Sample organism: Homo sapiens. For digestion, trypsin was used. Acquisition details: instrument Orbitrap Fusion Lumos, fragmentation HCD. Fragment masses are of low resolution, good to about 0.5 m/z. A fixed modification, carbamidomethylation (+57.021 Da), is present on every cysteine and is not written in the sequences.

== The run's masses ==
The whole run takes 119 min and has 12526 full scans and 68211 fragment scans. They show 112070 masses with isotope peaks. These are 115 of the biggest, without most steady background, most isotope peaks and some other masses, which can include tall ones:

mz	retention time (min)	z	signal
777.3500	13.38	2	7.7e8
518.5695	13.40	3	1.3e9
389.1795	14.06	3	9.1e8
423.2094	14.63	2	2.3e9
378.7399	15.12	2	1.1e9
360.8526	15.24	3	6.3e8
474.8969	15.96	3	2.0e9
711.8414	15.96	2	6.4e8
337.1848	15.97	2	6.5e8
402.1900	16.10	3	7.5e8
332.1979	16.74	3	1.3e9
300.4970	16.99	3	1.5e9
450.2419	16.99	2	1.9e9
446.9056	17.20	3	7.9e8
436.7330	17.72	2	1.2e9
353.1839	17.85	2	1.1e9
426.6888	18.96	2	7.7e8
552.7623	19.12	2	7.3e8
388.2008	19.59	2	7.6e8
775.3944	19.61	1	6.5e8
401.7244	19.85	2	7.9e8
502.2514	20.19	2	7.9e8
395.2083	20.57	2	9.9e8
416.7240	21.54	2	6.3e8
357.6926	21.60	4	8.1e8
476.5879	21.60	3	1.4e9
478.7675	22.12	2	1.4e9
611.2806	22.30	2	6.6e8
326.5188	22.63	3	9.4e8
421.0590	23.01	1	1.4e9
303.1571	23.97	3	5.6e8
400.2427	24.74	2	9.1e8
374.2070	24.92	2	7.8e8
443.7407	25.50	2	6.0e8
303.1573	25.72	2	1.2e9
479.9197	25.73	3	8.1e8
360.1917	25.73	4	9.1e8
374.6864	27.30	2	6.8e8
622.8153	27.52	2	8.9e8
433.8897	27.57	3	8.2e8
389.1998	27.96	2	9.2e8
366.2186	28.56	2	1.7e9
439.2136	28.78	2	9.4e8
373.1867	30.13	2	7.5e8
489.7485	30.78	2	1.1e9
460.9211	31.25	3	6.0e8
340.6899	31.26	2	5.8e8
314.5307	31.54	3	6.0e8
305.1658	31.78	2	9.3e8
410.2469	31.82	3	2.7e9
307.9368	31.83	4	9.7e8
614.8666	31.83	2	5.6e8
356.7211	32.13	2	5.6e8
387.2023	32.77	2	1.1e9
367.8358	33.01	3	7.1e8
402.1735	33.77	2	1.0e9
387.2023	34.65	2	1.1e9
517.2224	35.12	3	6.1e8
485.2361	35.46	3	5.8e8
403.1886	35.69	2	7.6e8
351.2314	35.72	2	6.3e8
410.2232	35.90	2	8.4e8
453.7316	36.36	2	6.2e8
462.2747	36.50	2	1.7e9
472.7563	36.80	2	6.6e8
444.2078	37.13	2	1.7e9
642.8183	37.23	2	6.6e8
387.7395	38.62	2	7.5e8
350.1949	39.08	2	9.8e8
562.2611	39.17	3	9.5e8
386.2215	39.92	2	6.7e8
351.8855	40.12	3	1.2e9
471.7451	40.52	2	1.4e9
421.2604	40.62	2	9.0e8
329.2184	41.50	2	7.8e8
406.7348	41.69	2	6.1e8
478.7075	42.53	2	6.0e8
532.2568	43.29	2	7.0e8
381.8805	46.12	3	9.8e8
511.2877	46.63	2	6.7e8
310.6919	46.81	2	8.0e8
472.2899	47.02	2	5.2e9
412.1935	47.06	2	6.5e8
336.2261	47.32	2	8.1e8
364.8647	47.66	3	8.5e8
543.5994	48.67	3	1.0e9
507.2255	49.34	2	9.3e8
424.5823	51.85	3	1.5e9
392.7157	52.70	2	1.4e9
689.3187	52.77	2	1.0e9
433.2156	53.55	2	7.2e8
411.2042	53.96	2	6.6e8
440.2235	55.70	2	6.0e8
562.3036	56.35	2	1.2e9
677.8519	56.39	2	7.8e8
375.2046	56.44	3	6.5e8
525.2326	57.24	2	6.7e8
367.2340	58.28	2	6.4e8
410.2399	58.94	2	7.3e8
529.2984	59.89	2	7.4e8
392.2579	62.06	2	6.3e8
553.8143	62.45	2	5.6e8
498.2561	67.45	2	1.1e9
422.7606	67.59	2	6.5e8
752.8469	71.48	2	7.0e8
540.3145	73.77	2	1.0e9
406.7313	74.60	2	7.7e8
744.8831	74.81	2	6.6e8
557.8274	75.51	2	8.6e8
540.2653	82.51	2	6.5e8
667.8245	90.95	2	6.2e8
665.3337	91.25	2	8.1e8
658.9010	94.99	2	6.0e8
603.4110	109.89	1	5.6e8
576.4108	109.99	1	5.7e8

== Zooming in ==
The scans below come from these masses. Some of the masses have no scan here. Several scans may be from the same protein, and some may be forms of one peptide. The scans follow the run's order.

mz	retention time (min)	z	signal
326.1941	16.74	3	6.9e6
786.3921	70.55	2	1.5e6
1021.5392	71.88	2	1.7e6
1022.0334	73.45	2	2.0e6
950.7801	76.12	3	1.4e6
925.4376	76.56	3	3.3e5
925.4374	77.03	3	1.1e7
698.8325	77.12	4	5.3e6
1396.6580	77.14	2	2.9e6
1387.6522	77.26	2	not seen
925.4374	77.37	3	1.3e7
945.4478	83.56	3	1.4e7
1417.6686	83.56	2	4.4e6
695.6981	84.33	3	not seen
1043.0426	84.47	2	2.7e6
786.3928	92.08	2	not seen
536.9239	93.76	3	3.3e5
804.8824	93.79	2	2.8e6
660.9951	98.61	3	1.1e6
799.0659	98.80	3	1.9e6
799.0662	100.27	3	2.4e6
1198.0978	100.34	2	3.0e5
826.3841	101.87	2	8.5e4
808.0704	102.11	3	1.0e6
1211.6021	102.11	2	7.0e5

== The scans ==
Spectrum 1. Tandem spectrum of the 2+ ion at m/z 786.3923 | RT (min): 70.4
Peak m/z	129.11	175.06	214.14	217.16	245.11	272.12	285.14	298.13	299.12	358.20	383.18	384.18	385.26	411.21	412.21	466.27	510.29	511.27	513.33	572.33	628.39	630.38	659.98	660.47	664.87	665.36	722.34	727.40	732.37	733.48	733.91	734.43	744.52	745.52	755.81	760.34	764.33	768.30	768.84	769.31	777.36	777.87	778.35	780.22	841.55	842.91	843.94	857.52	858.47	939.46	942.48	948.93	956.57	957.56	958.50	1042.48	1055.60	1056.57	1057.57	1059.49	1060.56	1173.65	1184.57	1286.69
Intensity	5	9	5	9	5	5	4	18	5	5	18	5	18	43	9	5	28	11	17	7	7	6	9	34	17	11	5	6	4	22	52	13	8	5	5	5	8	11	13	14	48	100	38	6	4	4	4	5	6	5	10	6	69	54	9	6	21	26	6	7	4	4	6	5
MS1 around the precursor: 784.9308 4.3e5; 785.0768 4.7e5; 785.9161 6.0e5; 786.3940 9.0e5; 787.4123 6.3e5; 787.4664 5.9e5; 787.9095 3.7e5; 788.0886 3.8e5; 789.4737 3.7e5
Proposed peptide: QDGSQNTNVDKPLR (near certain, 99%)
From: Far upstream element-binding protein 2 (KHSRP, Q92945)
Annotated peaks: y1 175.06; y3 385.26; y4 513.33; y5 628.39; b6 630.38; y12 2+ 664.87; y13 2+ 722.34; y6 727.40; parent-H2O 2+ 777.36; y7 841.55; y8 942.48; b10-NH3 1042.48; y9 1056.57; y9 iso1 1057.57; b10 1059.49; b10 iso1 1060.56; y10 1184.57

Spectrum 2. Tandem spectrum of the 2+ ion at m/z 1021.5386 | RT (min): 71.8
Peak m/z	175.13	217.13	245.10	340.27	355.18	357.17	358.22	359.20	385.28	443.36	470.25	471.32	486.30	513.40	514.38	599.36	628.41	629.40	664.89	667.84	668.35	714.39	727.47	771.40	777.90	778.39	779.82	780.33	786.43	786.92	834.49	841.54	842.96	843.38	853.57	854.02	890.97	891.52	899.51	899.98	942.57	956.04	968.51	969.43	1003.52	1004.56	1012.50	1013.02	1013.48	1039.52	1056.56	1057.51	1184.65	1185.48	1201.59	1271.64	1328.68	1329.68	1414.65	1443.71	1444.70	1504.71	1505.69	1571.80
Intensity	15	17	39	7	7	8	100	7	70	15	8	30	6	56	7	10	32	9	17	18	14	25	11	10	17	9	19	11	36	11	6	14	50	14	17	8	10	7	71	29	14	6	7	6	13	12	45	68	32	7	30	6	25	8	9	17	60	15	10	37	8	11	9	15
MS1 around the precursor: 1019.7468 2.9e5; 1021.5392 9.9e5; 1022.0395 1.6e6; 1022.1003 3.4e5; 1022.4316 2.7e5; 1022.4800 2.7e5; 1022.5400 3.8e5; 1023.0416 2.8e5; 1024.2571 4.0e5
Relative to scan 1, the neutral mass is about 470.29 Da heavier. Recurring here: that scan's y4, y5, y6, y7, y8, y9, y10 and y12 2+.
Proposed peptide: MILIQDGSQNTNVDKPLR (near certain, 99%)
From: Far upstream element-binding protein 2 (KHSRP, Q92945)
Annotated peaks: y1 175.13; a2 217.13; b2 245.10; b3-H2O 340.27; b3 358.22; b3 iso1 359.20; y3 385.28; a4 443.36; b4 471.32; y4 513.40; y4 iso1 514.38; b5 599.36; y5 628.41; y5 iso1 629.40; y12 2+ 664.89; b6 714.39; y6 727.47; b7 771.40; y14 2+ 786.43; y7 841.54; y15 2+ 842.96; y16 2+ 899.51; y8 942.57; y17 2+ 956.04; b9-H2O 968.51; parent-H2O 2+ 1013.02; y9-NH3 1039.52; y9 1056.56; y9 iso1 1057.51; y10 1184.65; y10 iso1 1185.48; b11 1201.59; y11 1271.64; y12 1328.68; y12 iso1 1329.68; b13 1414.65; y13 1443.71; y13 iso1 1444.70; y14 1571.80

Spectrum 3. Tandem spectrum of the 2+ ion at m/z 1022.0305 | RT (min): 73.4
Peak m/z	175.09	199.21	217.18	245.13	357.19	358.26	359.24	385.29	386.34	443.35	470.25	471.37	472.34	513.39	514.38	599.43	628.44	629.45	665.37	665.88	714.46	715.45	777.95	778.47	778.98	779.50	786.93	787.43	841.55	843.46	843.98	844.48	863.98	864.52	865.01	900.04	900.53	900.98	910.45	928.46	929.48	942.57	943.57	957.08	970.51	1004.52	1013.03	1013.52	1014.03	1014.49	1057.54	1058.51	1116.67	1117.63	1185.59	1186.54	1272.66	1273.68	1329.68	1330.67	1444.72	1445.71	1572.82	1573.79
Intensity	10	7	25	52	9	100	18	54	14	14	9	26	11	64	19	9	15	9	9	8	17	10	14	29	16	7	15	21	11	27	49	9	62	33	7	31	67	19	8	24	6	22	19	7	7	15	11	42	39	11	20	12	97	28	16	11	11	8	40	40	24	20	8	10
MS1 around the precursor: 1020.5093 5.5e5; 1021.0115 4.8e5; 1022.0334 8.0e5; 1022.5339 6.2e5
Compared with scan 2, this peptide measures about 0.98 Da heavier. Shared peaks include that scan's y1, y3, y4, y5, y7, y8, y12 2+ and y15 2+.
Proposed peptide: MILIQDGSQN(deam)TNVDKPLR (likely, 75%); else MILIQDGSQNTN(deam)VDKPLR (long shot, 15%)
From: Far upstream element-binding protein 2 (KHSRP, Q92945)
Annotated peaks for the leading candidate: y1 175.09; a2 217.18; b2 245.13; b3 358.26; b3 iso1 359.24; y3 385.29; y3 iso1 386.34; a4 443.35; b4 471.37; b4 iso1 472.34; y4 513.39; y4 iso1 514.38; b5 599.43; y5 628.44; y12 2+ 665.37; b6 714.46; b6 iso1 715.45; y14-H2O 2+ 777.95; y14 2+ 786.93; y7 841.55; y15 2+ 843.46; y16 2+ 900.04; y8 942.57; parent-H2O 2+ 1013.52; y9 1057.54; y9 iso1 1058.51; y10 or b11-NH3 1185.59; y11 1272.66; y11 iso1 1273.68; y12 1329.68; y12 iso1 1330.67; y13 1444.72; y13 iso1 1445.71; y14 1572.82

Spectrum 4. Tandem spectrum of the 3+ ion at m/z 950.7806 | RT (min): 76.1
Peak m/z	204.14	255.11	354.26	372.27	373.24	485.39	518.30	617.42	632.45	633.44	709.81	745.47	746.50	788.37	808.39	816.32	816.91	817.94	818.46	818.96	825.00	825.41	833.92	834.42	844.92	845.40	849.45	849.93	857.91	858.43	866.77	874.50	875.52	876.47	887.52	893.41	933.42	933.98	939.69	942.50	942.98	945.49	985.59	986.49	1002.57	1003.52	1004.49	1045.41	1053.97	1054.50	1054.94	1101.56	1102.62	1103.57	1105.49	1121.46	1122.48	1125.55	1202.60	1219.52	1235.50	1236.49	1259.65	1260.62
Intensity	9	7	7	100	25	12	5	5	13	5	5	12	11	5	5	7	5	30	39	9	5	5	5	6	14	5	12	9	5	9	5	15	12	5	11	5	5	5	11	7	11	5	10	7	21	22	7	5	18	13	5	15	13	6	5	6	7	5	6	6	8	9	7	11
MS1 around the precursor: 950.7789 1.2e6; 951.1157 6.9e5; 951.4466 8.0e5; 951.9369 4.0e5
Proposed peptide: unidentified

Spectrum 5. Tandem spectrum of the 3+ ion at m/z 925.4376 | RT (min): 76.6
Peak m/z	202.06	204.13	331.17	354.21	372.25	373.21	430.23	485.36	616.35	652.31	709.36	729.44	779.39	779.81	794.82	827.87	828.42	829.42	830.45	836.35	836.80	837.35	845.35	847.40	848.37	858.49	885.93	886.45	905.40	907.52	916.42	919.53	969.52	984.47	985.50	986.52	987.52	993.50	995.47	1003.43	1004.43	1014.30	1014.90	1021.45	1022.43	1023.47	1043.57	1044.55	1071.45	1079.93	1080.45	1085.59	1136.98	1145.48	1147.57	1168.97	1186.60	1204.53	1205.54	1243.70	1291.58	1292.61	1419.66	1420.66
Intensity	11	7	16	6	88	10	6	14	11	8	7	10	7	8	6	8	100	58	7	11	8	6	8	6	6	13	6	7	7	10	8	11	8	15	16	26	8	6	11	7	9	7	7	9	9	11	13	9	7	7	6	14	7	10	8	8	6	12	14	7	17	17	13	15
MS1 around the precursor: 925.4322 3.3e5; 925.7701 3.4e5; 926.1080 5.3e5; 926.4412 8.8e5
Proposed peptide: GGPPGQFHDN(-nh3)ANGGQNGTVQEIMIPAGK (long shot, 15%); else GGPPGQFHDNAN(-nh3)GGQNGTVQEIMIPAGK (long shot, 5%); else GGPPGQ(-nh3)FHDNANGGQNGTVQEIMIPAGK (long shot, 5%); else other (likely, 75%)
From: Far upstream element-binding protein 2 (KHSRP, Q92945), if the peptide is right
Annotated peaks for the leading candidate: y2 204.13; y4-H2O 354.21; y4 372.25; y4 iso1 373.21; y5 485.36; y6 616.35; b15 2+ 709.36; y7 729.44; b17 2+ 794.82; b18-H2O 2+ 836.35; b18 2+ 845.35; y8 858.49; b19-H2O 2+ 885.93; parent-H2O 3+ 919.53; y9-NH3 969.52; y9 986.52; y9 iso1 987.52; b21 2+ 1023.47; b22 2+ 1079.93; y10 1085.59; b23 2+ 1145.48; a12 1147.57; y11 1186.60; a13 1204.53; y23 2+ 1205.54; y12 1243.70

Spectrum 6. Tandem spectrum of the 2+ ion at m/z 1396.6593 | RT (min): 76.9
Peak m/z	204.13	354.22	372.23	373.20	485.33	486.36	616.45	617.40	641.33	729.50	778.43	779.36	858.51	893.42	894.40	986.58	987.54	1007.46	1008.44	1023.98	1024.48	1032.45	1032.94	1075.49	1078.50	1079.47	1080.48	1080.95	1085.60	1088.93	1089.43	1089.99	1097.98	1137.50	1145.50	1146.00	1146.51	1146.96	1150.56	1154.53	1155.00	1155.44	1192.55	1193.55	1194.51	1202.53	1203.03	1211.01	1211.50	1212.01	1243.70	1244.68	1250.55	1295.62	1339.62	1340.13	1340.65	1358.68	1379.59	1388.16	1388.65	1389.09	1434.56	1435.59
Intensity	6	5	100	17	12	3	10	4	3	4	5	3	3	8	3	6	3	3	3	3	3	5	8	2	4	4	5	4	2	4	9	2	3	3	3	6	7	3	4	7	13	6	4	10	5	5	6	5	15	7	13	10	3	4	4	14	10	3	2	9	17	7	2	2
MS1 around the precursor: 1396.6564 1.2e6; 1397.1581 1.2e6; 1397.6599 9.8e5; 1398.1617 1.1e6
Proposed peptide: GGPPGQFHDNANGGQN(deam)GTVQEIMIPAGK (toss-up, 40%); else GGPPGQFHDNAN(deam)GGQNGTVQEIMIPAGK (toss-up, 40%); else GGPPGQFHDN(deam)ANGGQNGTVQEIMIPAGK (long shot, 10%)
From: Far upstream element-binding protein 2 (KHSRP, Q92945)
Annotated peaks for the leading candidate: y2 204.13; y4-H2O 354.22; y4 372.23; y4 iso1 373.20; y5 485.33; y5 iso1 486.36; y6 616.45; y6 iso1 617.40; b7 641.33; y7 729.50; b8 778.43; b8 iso1 779.36; y8 858.51; b9 893.42; b9 iso1 894.40; y9 986.58; y9 iso1 987.54; b10 1007.46; b10 iso1 1008.44; b21 2+ 1032.94; b11 1078.50; y10 1085.60; b23 2+ 1155.00; b12 1192.55; y12 1243.70; y12 iso1 1244.68; y26 2+ 1340.13; y13-H2O 1340.65; y13 1358.68; b15 1434.56; b15 iso1 1435.59

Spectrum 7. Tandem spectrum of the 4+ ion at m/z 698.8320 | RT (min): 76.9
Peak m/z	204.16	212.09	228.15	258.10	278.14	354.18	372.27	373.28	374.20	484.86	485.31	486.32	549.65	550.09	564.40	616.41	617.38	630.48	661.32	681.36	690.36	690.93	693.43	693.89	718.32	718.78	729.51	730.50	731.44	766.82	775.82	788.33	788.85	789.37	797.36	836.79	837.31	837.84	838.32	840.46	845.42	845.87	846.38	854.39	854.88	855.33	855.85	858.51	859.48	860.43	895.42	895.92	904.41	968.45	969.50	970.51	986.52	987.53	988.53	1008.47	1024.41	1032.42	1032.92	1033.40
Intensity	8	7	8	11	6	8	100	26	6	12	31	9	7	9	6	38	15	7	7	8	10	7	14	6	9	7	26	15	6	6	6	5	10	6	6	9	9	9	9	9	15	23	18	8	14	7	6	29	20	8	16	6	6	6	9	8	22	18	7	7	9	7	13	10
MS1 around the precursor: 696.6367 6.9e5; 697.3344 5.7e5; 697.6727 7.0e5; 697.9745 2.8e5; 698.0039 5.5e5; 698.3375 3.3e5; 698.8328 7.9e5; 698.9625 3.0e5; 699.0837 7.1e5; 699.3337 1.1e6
Proposed peptide: GGPPGQFHDNAN(deam)GGQNGTVQEIMIPAGK (long shot, 35%); else GGPPGQFHDN(deam)ANGGQNGTVQEIMIPAGK (long shot, 25%); else GGPPGQFHDNANGGQN(deam)GTVQEIMIPAGK (long shot, 10%); else GGPPGQ(deam)FHDNANGGQNGTVQEIMIPAGK (long shot, 10%); else other (long shot, 20%)
From: Far upstream element-binding protein 2 (KHSRP, Q92945)
Annotated peaks for the leading candidate: y2 204.16; b3 212.09; y4-H2O 354.18; y4 372.27; y4 iso1 373.28; y5 485.31; y5 iso1 486.32; y6 616.41; y6 iso1 617.38; b15 2+ or y21 3+ 718.32; y7 729.51; y7 iso1 730.50; y8-H2O 840.46; b18-H2O 2+ 845.42; b18 2+ 854.39; y8 858.51; y8 iso1 859.48; y9-NH3 969.50; y9 986.52; y20 2+ 1008.47; b21 2+ 1032.42

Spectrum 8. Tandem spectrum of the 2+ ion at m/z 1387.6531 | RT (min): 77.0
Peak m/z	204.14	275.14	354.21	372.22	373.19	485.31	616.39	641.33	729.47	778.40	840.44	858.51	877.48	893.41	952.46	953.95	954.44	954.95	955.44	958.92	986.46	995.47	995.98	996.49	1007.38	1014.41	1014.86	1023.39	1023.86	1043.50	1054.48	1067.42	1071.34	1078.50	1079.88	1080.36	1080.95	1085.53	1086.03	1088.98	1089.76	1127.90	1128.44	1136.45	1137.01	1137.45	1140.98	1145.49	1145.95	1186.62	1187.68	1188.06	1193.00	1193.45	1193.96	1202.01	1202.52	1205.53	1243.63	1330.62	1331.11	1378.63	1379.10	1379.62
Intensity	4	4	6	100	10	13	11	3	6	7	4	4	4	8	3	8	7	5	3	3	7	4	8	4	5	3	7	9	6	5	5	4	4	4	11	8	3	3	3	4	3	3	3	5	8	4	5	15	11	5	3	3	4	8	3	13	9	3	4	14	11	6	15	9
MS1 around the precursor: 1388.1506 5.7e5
Proposed peptide: GGPPGQFHDNANGGQN(-nh3)GTVQEIMIPAGK (toss-up, 40%); else GGPPGQFHDNAN(-nh3)GGQNGTVQEIMIPAGK (long shot, 20%); else GGPPGQFHDNANGGQ(-nh3)NGTVQEIMIPAGK (long shot, 15%); else other (long shot, 25%)
From: Far upstream element-binding protein 2 (KHSRP, Q92945), if the peptide is right
Annotated peaks for the leading candidate: y2 204.14; y3 275.14; y4-H2O 354.21; y4 372.22; y4 iso1 373.19; y5 485.31; y6 616.39; b7 641.33; y7 729.47; b8 778.40; y8 858.51; b9 893.41; y9 986.46; b10 1007.38; b21 2+ 1023.39; b11 1078.50; b22 2+ 1079.88; y10 1085.53; b23 2+ 1145.49; y11 1186.62; y11 iso1 1187.68; b24 2+ 1202.01; y12 1243.63; y26 2+ 1330.62; parent-H2O 2+ 1378.63; parent-NH3 2+ 1379.62

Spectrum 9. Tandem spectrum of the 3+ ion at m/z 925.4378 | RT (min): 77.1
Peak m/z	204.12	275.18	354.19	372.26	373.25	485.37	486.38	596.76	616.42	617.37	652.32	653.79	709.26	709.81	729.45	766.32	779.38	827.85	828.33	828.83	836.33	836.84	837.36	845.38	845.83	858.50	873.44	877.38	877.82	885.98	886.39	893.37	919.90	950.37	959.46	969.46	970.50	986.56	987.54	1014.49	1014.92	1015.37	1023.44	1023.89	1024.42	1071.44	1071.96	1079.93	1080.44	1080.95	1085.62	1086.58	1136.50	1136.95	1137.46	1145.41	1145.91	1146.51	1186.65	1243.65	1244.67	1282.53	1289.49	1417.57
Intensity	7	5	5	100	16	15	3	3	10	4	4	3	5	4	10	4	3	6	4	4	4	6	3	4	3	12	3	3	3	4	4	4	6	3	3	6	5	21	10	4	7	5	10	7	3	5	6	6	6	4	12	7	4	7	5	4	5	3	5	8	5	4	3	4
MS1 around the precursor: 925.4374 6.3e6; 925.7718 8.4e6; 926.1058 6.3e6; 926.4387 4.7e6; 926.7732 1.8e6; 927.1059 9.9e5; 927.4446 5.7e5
Proposed peptide: none found

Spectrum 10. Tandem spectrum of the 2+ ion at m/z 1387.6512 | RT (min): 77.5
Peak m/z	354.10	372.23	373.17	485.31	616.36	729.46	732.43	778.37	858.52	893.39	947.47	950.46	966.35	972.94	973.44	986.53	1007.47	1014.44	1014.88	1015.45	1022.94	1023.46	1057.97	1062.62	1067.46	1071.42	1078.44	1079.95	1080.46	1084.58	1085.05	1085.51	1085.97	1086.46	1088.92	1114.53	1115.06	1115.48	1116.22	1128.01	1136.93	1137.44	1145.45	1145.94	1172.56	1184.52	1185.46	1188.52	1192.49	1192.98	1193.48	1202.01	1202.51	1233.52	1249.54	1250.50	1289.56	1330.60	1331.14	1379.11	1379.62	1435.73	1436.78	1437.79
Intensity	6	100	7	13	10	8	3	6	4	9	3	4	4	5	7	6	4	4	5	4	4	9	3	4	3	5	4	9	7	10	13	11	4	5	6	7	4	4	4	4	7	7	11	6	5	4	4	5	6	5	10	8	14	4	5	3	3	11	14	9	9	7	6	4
Proposed peptide: GGPPGQFHDNANGGQN(-nh3)GTVQEIMIPAGK (toss-up, 50%); else GGPPGQFHDNANGGQ(-nh3)NGTVQEIMIPAGK (long shot, 15%); else other (long shot, 35%)
From: Far upstream element-binding protein 2 (KHSRP, Q92945), if the peptide is right
Annotated peaks for the leading candidate: y4 372.23; y4 iso1 373.17; y5 485.31; y6 616.36; y7 729.46; b8 778.37; y8 858.52; b9 893.39; y9 986.53; b10 1007.47; b21 2+ 1023.46; b11 1078.44; b22 2+ 1079.95; y10 1085.51; b23 2+ 1145.45; b12 1192.49; b24 2+ 1202.51; b13 1249.54; b13 iso1 1250.50; b14-NH3 1289.56; y26 2+ 1330.60; parent-NH3 2+ 1379.62

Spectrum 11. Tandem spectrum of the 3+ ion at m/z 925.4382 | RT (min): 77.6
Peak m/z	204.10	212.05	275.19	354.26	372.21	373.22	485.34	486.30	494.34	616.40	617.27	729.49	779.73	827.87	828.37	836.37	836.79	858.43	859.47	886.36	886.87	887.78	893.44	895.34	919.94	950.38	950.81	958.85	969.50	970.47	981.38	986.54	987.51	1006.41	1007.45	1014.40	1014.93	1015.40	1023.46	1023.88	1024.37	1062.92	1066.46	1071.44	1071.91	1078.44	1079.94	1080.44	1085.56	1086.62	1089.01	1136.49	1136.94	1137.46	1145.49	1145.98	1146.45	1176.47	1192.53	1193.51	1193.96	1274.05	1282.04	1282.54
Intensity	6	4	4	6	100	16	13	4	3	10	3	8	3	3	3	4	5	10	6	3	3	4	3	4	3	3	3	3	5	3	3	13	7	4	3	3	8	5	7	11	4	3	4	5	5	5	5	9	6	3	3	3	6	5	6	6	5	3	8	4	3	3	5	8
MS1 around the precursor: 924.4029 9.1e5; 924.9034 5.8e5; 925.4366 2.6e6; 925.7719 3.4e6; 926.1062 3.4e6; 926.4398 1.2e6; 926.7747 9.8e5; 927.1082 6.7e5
Proposed peptide: GGPPGQFHDNANGGQN(-nh3)GTVQEIMIPAGK (toss-up, 45%); else GGPPGQFHDNANGGQ(-nh3)NGTVQEIMIPAGK (long shot, 15%); else GGPPGQFHDNAN(-nh3)GGQNGTVQEIMIPAGK (long shot, 10%); else other (long shot, 30%)
From: Far upstream element-binding protein 2 (KHSRP, Q92945), if the peptide is right
Annotated peaks for the leading candidate: y2 204.10; b3 212.05; y3 275.19; y4-H2O 354.26; y4 372.21; y4 iso1 373.22; y5 485.34; y5 iso1 486.30; y6 616.40; y6 iso1 617.27; y7 729.49; y8 858.43; y8 iso1 859.47; b9 893.44; y9-NH3 969.50; y9-NH3 iso1 970.47; y9 986.54; y9 iso1 987.51; b21-NH3 2+ or b21-H2O 2+ 1014.93; b21 2+ 1023.88; b11 1078.44; b22 2+ 1080.44; y10 1085.56; y10 iso1 1086.62; b23 2+ 1145.49; b12 1192.53; b12 iso1 1193.51; y25 2+ 1282.04

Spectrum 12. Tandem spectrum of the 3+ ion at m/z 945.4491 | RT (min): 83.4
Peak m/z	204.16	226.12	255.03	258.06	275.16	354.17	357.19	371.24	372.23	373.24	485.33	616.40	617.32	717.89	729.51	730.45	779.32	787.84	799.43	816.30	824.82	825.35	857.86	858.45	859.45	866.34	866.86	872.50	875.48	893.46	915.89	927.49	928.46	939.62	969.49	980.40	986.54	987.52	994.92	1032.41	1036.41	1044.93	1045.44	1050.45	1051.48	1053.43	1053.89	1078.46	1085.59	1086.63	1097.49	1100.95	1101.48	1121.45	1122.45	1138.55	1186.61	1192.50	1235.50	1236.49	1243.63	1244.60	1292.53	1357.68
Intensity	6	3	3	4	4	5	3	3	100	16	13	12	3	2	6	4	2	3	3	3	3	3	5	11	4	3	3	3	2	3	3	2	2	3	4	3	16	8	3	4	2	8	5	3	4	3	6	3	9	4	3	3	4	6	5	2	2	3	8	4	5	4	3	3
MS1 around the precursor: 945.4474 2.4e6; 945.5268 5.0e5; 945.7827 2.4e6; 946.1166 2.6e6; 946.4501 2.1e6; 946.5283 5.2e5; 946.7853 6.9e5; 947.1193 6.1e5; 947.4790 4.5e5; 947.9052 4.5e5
Proposed peptide: (carb)-GGPPGQFHDNANGGQNGTVQEIMIPAGK (likely, 65%); else other (long shot, 35%)
From: Far upstream element-binding protein 2 (KHSRP, Q92945), if the peptide is right
Annotated peaks: y2 204.16; b3 255.03; y3 275.16; y4 372.23; y4 iso1 373.24; y5 485.33; y6 616.40; y6 iso1 617.32; y7 729.51; y7 iso1 730.45; b17 2+ 824.82; y8 858.45; y8 iso1 859.45; b18 2+ 875.48; y9-NH3 969.49; y9 986.54; y9 iso1 987.52; b10-H2O 1032.41; b21-NH3 2+ or b21-H2O 2+ 1044.93; b10 1050.45; b21 2+ 1053.43; y10 1085.59; y10 iso1 1086.63; b11 1121.45; b11 iso1 1122.45; y11 1186.61; b12 1235.50; b12 iso1 1236.49; y12 1243.63; y12 iso1 1244.60; b13 1292.53; y13 1357.68

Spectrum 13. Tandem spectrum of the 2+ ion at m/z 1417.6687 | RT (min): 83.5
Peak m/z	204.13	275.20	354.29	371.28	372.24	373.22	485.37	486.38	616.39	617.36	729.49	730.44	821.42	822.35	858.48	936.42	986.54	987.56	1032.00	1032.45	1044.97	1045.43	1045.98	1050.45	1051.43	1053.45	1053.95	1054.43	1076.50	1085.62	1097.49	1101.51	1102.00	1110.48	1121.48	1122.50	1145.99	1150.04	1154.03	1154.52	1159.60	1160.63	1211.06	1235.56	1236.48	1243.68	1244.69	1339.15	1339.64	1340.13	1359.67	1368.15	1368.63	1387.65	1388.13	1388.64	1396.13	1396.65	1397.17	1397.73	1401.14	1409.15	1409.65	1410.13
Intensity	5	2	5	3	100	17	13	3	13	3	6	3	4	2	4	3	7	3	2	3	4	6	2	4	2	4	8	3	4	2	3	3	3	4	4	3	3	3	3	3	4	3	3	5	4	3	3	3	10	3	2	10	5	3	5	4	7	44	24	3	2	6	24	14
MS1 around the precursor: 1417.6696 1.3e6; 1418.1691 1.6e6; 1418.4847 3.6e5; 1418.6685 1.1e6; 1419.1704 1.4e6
Proposed peptide: (carb)-GGPPGQFHDNANGGQNGTVQEIMIPAGK (likely, 75%); else other (long shot, 25%)
From: Far upstream element-binding protein 2 (KHSRP, Q92945), if the peptide is right
Annotated peaks: y2 204.13; y3 275.20; y4-H2O 354.29; y4 372.24; y4 iso1 373.22; y5 485.37; y5 iso1 486.38; y6 616.39; y6 iso1 617.36; y7 729.49; y7 iso1 730.44; b8 821.42; b8 iso1 822.35; y8 858.48; b9 936.42; y9 986.54; y9 iso1 987.56; b10-H2O 1032.45; b10 1050.45; b10 iso1 1051.43; y10 1085.62; b11 1121.48; b11 iso1 1122.50; b12 1235.56; b12 iso1 1236.48; y12 1243.68; y12 iso1 1244.69; y26 2+ 1339.15; y27 2+ 1368.15; parent-NH3 2+ 1409.65

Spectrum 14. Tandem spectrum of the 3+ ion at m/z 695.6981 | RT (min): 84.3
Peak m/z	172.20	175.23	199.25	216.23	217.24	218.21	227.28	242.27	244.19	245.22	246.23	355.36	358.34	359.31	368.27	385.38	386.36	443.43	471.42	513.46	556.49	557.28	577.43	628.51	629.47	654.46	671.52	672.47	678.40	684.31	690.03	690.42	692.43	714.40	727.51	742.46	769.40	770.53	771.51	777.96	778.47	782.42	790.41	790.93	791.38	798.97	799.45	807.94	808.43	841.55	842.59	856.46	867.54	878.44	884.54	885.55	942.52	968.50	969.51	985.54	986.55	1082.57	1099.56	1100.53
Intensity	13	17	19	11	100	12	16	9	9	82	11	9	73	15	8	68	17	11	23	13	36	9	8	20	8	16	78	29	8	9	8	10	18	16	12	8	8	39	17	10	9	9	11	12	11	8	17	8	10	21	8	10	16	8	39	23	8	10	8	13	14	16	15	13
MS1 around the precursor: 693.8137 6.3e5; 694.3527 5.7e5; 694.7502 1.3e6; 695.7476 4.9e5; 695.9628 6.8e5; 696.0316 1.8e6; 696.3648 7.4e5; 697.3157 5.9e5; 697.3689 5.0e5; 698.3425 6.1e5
Against scan 2, this peptide measures about 43.01 Da heavier. The peaks in common include scan 2's b2, b3, b4, b6, y1 and y3. Moved by the same mass: that scan's y4 to 556.49, y5 to 671.52, y6 to 770.53, y7 to 884.54, y8 to 985.54.
Proposed peptide: MILIQDGSQNTNVDK(carb)PLR (very likely, 90%)
From: Far upstream element-binding protein 2 (KHSRP, Q92945)
Annotated peaks: y1 175.23; a2 217.24; b2 245.22; b3 358.34; b3 iso1 359.31; y3 385.38; y3 iso1 386.36; b4 471.42; y4 556.49; y5-NH3 654.46; y5 671.52; y5 iso1 672.47; parent-H2O 3+ 690.03; b6 714.40; y6 770.53; y14 2+ 807.94; b8-NH3 841.55; b8-NH3 iso1 842.59; y7-NH3 867.54; y7 884.54; y7 iso1 885.55; y8 985.54; b9 986.55; y9 1099.56; y9 iso1 1100.53

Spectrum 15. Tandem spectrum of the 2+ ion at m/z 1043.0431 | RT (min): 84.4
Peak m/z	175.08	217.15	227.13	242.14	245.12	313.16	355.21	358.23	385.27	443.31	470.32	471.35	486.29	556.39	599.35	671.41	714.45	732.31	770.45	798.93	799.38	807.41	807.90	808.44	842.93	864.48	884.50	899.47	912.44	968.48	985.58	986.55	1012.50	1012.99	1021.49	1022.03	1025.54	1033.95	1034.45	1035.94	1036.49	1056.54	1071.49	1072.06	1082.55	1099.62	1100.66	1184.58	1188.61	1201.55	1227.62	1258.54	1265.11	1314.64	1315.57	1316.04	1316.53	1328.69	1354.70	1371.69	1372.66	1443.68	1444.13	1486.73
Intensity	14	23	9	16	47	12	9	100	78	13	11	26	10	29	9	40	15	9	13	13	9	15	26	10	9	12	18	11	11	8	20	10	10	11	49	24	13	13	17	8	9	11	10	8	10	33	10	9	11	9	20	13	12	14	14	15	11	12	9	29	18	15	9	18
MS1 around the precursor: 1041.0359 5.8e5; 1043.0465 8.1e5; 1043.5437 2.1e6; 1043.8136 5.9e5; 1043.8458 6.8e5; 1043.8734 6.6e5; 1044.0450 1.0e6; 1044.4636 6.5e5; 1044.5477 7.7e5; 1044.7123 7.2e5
Same neutral mass as scan 14, at another charge and at about the same time. Recurring here: scan 14's y3, y4, y5, y6, y7, y8, y9 and y14 2+.
Proposed peptide: MILIQDGSQNTNVDK(carb)PLR (very likely, 90%)
From: Far upstream element-binding protein 2 (KHSRP, Q92945)
Annotated peaks: y1 175.08; a2 217.15; b2-H2O 227.13; b2 245.12; b3 358.23; y3 385.27; a4 443.31; b4 471.35; y4 556.39; b5 599.35; y5 671.41; b6 714.45; y6 770.45; y14 2+ 807.90; y15 2+ 864.48; y7 884.50; b16 2+ 899.47; y8 985.58; parent-H2O 2+ 1033.95; b10-H2O or y9-NH3 1082.55; y9 1099.62; y9 iso1 1100.66; b11-NH3 1184.58; b11 1201.55; y10 1227.62; y11 1314.64; y12-NH3 1354.70; y12 1371.69; y12 iso1 1372.66; y13 1486.73

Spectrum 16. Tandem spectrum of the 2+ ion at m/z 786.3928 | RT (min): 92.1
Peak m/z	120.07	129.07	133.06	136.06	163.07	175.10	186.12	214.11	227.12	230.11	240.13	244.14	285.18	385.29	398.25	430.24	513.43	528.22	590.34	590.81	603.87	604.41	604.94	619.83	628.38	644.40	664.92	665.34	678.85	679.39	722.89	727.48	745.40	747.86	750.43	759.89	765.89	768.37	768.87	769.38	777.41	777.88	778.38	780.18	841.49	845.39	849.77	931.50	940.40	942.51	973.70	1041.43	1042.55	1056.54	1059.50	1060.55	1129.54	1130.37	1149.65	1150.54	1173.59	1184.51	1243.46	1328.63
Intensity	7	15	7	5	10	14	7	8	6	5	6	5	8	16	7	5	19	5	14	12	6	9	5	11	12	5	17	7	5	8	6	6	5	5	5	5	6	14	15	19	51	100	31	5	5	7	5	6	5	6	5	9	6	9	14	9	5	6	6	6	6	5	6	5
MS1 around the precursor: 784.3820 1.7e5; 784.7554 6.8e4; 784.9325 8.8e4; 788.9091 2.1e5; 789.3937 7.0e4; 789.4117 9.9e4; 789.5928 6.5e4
The same precursor as scan 1, but 22 min later. The peaks in common include scan 1's y4, y5, y6, y7, y8, y9, y10 and y12 2+.
Proposed peptide: QDGSQNTNVDKPLR (near certain, 99%)
From: Far upstream element-binding protein 2 (KHSRP, Q92945)
Annotated peaks: y1 175.10; b2-NH3 227.12; b2 244.14; y3 385.29; y4 513.43; y5 628.38; y12 2+ 664.92; y6 727.48; parent-H2O 2+ 777.88; y7 841.49; b8 845.39; y8 942.51; b10-H2O 1041.43; y9 1056.54; b10 1059.50; b10 iso1 1060.55; y10 1184.51; y12 1328.63

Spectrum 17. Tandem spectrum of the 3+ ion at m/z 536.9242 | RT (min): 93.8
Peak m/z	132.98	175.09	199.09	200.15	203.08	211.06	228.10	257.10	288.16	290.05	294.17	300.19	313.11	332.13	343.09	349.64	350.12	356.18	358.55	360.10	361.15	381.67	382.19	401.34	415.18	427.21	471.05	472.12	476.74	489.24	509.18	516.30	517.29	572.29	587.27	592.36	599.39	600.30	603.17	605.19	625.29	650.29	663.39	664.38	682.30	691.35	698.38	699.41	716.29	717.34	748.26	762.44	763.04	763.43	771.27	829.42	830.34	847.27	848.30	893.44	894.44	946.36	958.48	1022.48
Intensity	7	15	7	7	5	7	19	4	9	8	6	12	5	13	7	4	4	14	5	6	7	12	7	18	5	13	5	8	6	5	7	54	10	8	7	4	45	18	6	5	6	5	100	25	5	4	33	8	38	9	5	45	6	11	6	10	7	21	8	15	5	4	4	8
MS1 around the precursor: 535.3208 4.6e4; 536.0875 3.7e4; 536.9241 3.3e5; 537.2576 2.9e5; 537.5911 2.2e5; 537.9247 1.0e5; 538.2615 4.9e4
Proposed peptide: VQQACEMVM(ox)DILR (near certain, 99%)
From: Far upstream element-binding protein 2 (KHSRP, Q92945)
Annotated peaks: y1 175.09; b2-NH3 211.06; b2 228.10; y2 288.16; y5 2+ 332.13; b6-H2O 2+ 349.64; b3 356.18; y6 2+ 381.67; y3 401.34; b7-H2O 2+ 415.18; b4 427.21; y4 516.30; y4 iso1 517.29; b5 587.27; y5 663.39; y5 iso1 664.38; y11-H2O 2+ 682.30; y11 2+ 691.35; b6 716.29; b6 iso1 717.34; y6 762.44; b7 847.27; b7 iso1 848.30; y7 893.44; y7 iso1 894.44; b8 946.36; y8 1022.48

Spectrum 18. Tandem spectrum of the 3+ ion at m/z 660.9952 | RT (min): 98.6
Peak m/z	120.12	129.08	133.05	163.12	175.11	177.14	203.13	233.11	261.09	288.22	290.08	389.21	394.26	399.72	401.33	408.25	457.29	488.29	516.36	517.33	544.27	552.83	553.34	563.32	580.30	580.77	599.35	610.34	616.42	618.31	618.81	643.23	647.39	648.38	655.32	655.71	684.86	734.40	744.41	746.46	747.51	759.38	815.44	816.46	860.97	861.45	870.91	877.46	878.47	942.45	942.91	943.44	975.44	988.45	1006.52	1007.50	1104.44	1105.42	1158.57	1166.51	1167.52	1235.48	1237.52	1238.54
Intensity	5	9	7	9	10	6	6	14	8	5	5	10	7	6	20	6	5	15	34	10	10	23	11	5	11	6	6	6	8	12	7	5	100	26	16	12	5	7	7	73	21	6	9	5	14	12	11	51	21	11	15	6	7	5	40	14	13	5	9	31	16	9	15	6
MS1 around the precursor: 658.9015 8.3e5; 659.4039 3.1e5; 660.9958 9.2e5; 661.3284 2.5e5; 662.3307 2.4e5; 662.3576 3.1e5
Relative to scan 17, the neutral mass is about 372.21 Da heavier. The peaks in common include scan 17's y1, y2, y3 and y4.
Proposed peptide: PYKVQQACEMVMDILR (near certain, 99%)
From: Far upstream element-binding protein 2 (KHSRP, Q92945)
Annotated peaks: y1 175.11; a2 233.11; b2 261.09; y2 288.22; b3 389.21; y3 401.33; b7 2+ 408.25; b4 or b8 2+ 488.29; y4 516.36; y4 iso1 517.33; b9 2+ 552.83; b5-NH3 599.35; y10-H2O 2+ 610.34; b5 616.42; b10 2+ 618.31; y5 647.39; y5 iso1 648.38; parent-H2O 3+ 655.32; b6 744.41; y6 746.46; b7 815.44; b7 iso1 816.46; y14 2+ 860.97; y7 877.46; y7 iso1 878.47; y15 2+ 942.91; b8 975.44; y8-H2O 988.45; y8 1006.52; y8 iso1 1007.50; b9 1104.44; b9 iso1 1105.42; y9 1166.51; y9 iso1 1167.52; b10 1235.48; y10 1237.52; y10 iso1 1238.54

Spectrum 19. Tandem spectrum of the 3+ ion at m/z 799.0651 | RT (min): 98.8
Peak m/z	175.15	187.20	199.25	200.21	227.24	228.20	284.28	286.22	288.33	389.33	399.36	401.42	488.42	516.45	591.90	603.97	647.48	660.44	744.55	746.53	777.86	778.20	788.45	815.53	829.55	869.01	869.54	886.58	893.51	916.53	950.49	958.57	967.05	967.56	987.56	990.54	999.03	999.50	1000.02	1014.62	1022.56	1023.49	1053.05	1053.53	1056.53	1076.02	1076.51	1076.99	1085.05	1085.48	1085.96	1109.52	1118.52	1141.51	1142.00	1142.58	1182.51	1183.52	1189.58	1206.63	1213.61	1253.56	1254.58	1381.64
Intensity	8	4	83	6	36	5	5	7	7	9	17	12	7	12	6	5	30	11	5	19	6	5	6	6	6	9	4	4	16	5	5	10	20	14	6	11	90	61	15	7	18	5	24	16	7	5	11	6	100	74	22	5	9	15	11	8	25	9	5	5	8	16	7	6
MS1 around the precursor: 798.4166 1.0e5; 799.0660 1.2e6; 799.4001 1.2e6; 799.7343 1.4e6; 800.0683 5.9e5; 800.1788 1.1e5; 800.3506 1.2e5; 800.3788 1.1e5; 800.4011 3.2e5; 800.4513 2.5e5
Relative to scan 17, the neutral mass is about 786.42 Da heavier. Shared peaks include scan 17's y1, y2, y3, y4, y7 and y8. Shifted by that mass, divided by the ion's charge: scan 17's b2 to 1014.62 (b9 here), b4 to 1213.61 (b11 here), y11 2+ to 1085.05 (y18 2+ here).
Proposed peptide: IIGDPYKVQQACEM(ox)VMDILR (near certain, 99%)
From: Far upstream element-binding protein 2 (KHSRP, Q92945)
Annotated peaks: y1 175.15; a2 199.25; b2 227.24; b3 284.28; y2 288.33; b4 399.36; y3 401.42; y4 516.45; y9 2+ 591.90; y5 647.48; y6 746.53; y14 2+ 869.01; b8 886.58; y7 893.51; y15 2+ 950.49; y16 2+ 999.03; b9 1014.62; y8 1022.56; y8 iso1 1023.49; y17 2+ 1056.53; y18 2+ 1085.05; y19 2+ 1141.51; y9 1182.51; y9 iso1 1183.52; b11 1213.61; y10 1253.56; y10 iso1 1254.58; y11 1381.64

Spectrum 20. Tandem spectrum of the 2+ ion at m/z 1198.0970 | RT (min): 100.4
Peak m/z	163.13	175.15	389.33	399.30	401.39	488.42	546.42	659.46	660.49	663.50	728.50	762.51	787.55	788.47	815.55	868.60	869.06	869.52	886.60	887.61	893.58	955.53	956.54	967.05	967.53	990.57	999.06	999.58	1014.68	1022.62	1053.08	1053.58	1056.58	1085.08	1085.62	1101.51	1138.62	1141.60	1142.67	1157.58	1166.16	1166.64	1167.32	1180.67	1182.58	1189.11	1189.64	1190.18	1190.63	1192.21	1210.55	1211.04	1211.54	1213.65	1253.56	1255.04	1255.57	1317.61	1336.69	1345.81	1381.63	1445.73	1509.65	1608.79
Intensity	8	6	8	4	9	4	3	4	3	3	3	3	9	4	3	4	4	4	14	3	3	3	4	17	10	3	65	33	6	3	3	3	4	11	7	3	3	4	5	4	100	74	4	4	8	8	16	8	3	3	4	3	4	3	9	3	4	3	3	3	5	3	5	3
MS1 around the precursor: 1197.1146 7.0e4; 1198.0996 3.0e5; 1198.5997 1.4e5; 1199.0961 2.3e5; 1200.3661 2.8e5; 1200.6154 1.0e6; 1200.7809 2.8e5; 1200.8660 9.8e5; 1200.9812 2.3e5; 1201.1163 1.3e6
Same neutral mass as scan 19, at another charge, but 2 min later. A modification may sit on another residue here, which would move the fragments between the two sites. Shared peaks include scan 19's y9, y10, y11, y14 2+, y16 2+, y17 2+, y18 2+ and y19 2+.
Proposed peptide: IIGDPYKVQQACEMVM(ox)DILR (very likely, 95%)
From: Far upstream element-binding protein 2 (KHSRP, Q92945)
Annotated peaks: y1 175.15; b4 399.30; y3 401.39; b6 659.46; y5 663.50; y6 762.51; b7 787.55; b7 iso1 788.47; b8-H2O 868.60; y14 2+ 869.06; b8 886.60; b8 iso1 887.61; y7 893.58; y16 2+ 999.06; b9 1014.68; y8 1022.62; y17 2+ 1056.58; y18 2+ 1085.08; y19 2+ 1141.60; b10 1142.67; y9 1182.58; parent-H2O 2+ 1189.11; b11 1213.65; y10 1253.56; a12 1345.81; y11 1381.63; y12 1509.65; y13 1608.79

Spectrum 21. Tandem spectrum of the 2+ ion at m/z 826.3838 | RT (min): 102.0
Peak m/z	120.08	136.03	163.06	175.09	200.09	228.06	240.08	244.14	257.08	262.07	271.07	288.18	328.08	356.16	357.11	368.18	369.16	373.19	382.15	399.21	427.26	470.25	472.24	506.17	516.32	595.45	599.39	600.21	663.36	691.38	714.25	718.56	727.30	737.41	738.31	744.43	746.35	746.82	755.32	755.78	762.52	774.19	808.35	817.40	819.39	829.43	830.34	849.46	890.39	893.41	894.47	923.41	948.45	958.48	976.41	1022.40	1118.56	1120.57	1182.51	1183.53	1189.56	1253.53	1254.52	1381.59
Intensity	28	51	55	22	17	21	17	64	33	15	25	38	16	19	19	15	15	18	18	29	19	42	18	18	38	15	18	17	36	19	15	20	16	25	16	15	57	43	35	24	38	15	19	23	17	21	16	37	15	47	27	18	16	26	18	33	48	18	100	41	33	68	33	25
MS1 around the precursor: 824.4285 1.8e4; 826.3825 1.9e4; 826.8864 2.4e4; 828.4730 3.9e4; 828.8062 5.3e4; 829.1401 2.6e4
Relative to scan 17, the neutral mass is about 43.00 Da heavier. The peaks in common include scan 17's y1, y2, y4, y5, y6, y7, y8 and y11 2+. Shifted by that mass: that scan's b2 to 271.07, b3 to 399.21, b4 to 470.25, b7 to 890.39.
Proposed peptide: (carb)-VQQACEMVM(ox)DILR (very likely, 85%); else other (long shot, 15%)
From: Far upstream element-binding protein 2 (KHSRP, Q92945)
Annotated peaks: y1 175.09; b2 271.07; y2 288.18; b3-NH3 382.15; b3 399.21; b4 470.25; y4 516.32; y5 663.36; y11 2+ 691.38; y6-H2O 744.43; y12 2+ 755.32; y6 762.52; parent-H2O 2+ 817.40; b7 890.39; y7 893.41; y7 iso1 894.47; y8 1022.40; y9 1182.51; y9 iso1 1183.53; y10 1253.53; y10 iso1 1254.52; y11 1381.59

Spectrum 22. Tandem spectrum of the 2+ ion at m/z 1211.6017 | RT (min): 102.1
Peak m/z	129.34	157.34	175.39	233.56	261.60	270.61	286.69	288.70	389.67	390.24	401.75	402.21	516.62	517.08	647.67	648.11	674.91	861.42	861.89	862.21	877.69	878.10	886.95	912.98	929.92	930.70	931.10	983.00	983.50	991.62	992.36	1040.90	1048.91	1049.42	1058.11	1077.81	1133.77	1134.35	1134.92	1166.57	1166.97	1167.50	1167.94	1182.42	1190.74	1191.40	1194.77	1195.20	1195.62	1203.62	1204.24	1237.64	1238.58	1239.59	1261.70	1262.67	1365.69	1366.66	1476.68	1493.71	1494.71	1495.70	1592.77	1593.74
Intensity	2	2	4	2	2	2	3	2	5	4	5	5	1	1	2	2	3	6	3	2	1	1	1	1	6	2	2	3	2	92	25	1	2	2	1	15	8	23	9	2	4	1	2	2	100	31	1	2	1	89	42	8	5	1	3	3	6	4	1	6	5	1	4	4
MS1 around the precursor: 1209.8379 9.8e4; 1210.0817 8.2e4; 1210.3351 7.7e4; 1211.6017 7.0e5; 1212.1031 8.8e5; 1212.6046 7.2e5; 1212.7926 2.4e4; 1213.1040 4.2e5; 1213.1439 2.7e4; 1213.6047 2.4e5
Proposed peptide: (carb)-IIGDPYKVQQACEMVMDILR (toss-up, 40%); else other (toss-up, 60%)
From: Far upstream element-binding protein 2 (KHSRP, Q92945), if the peptide is right
Annotated peaks: a1 129.34; y1 175.39; y5 647.67; y14 2+ 861.42; y7 877.69; y19 2+ 1133.77; y9 1166.57; y10 1237.64; y10 iso1 1238.58; y11 1365.69; y11 iso1 1366.66; y12 1493.71; y12 iso1 1494.71; y13 1592.77; y13 iso1 1593.74

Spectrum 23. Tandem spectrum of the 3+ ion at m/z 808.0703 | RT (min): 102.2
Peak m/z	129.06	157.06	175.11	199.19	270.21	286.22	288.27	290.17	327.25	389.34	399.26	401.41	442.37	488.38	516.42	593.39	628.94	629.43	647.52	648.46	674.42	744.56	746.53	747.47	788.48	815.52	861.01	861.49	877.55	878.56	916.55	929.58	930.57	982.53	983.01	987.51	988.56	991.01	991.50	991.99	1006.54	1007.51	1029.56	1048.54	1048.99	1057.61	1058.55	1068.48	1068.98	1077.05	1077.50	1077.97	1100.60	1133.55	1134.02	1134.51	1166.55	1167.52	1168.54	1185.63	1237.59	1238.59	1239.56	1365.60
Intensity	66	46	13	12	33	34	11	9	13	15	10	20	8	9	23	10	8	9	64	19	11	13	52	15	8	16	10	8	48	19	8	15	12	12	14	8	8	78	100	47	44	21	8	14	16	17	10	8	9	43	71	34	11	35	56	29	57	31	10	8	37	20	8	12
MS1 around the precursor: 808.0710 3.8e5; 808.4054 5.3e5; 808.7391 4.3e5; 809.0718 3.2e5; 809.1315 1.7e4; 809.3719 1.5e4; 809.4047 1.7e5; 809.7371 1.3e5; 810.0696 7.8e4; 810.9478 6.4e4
Compared with scan 19, the neutral mass is about 27.02 Da heavier. The peaks in common include that scan's y1, y2, y3, y4, y5 and y6.
Proposed peptide: (carb)-IIGDPYKVQQACEMVMDILR (very likely, 85%); else other (long shot, 15%)
From: Far upstream element-binding protein 2 (KHSRP, Q92945)
Annotated peaks: a1 129.06; b1 157.06; y1 175.11; b2 270.21; y2 288.27; b3 327.25; y3 401.41; b4 442.37; y4 516.42; b10 2+ 593.39; b11 2+ or y15 3+ 628.94; y5 647.52; y5 iso1 648.46; a6 or y11-H2O 2+ 674.42; y6 746.53; y14 2+ 861.01; y7 877.55; y7 iso1 878.56; b8 929.58; y16 2+ 991.01; y8 1006.54; y8 iso1 1007.51; y17 2+ 1048.99; b9 1057.61; b9 iso1 1058.55; y18 2+ 1077.50; y19 2+ 1134.02; y9 1166.55; y9 iso1 1167.52; b10 1185.63; y10 1237.59; y10 iso1 1238.59; y11 1365.60

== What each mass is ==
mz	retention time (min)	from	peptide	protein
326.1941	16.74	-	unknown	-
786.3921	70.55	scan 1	QDGSQNTNVDKPLR	KHSRP
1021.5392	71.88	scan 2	MILIQDGSQNTNVDKPLR	KHSRP
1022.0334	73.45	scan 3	MILIQDGSQN(deam)TNVDKPLR (site uncertain)	KHSRP
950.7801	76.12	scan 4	unknown	-
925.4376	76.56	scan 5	GGPPGQFHDN(-nh3)ANGGQNGTVQEIMIPAGK (only a guess)	KHSRP, if the peptide is right
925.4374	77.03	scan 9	unknown	-
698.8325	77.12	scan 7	GGPPGQFHDNAN(deam)GGQNGTVQEIMIPAGK (site uncertain)	KHSRP
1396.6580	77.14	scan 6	GGPPGQFHDNANGGQN(deam)GTVQEIMIPAGK (site uncertain)	KHSRP
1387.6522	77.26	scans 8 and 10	GGPPGQFHDNANGGQN(-nh3)GTVQEIMIPAGK (uncertain)	KHSRP, if the peptide is right
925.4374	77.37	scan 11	GGPPGQFHDNANGGQN(-nh3)GTVQEIMIPAGK (only a guess)	KHSRP, if the peptide is right
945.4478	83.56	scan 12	(carb)-GGPPGQFHDNANGGQNGTVQEIMIPAGK (uncertain)	KHSRP, if the peptide is right
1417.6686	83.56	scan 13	(carb)-GGPPGQFHDNANGGQNGTVQEIMIPAGK (uncertain)	KHSRP, if the peptide is right
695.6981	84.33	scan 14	MILIQDGSQNTNVDK(carb)PLR	KHSRP
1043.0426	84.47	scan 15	MILIQDGSQNTNVDK(carb)PLR	KHSRP
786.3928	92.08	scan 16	QDGSQNTNVDKPLR	KHSRP
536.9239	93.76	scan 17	VQQACEMVM(ox)DILR	KHSRP
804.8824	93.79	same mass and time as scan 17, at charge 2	VQQACEMVM(ox)DILR	KHSRP
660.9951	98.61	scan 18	PYKVQQACEMVMDILR	KHSRP
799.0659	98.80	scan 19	IIGDPYKVQQACEM(ox)VMDILR	KHSRP
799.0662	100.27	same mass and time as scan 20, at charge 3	IIGDPYKVQQACEMVM(ox)DILR	KHSRP
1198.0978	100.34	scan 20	IIGDPYKVQQACEMVM(ox)DILR	KHSRP
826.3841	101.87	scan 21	(carb)-VQQACEMVM(ox)DILR	KHSRP
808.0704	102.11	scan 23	(carb)-IIGDPYKVQQACEMVMDILR	KHSRP
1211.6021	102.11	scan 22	(carb)-IIGDPYKVQQACEMVMDILR (only a guess)	KHSRP, if the peptide is right

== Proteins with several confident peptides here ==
- Scans 1, 2, 3, 6, 7, 14, 15, 16, 17, 18, 19, 20, 21 and 23: 6 peptides of Far upstream element-binding protein 2 (KHSRP, Q92945). These scans cover residues 217-244 and 267-304 of its 711 residues. Scans 5, 8, 10, 11, 12, 13 and 22 may belong here too.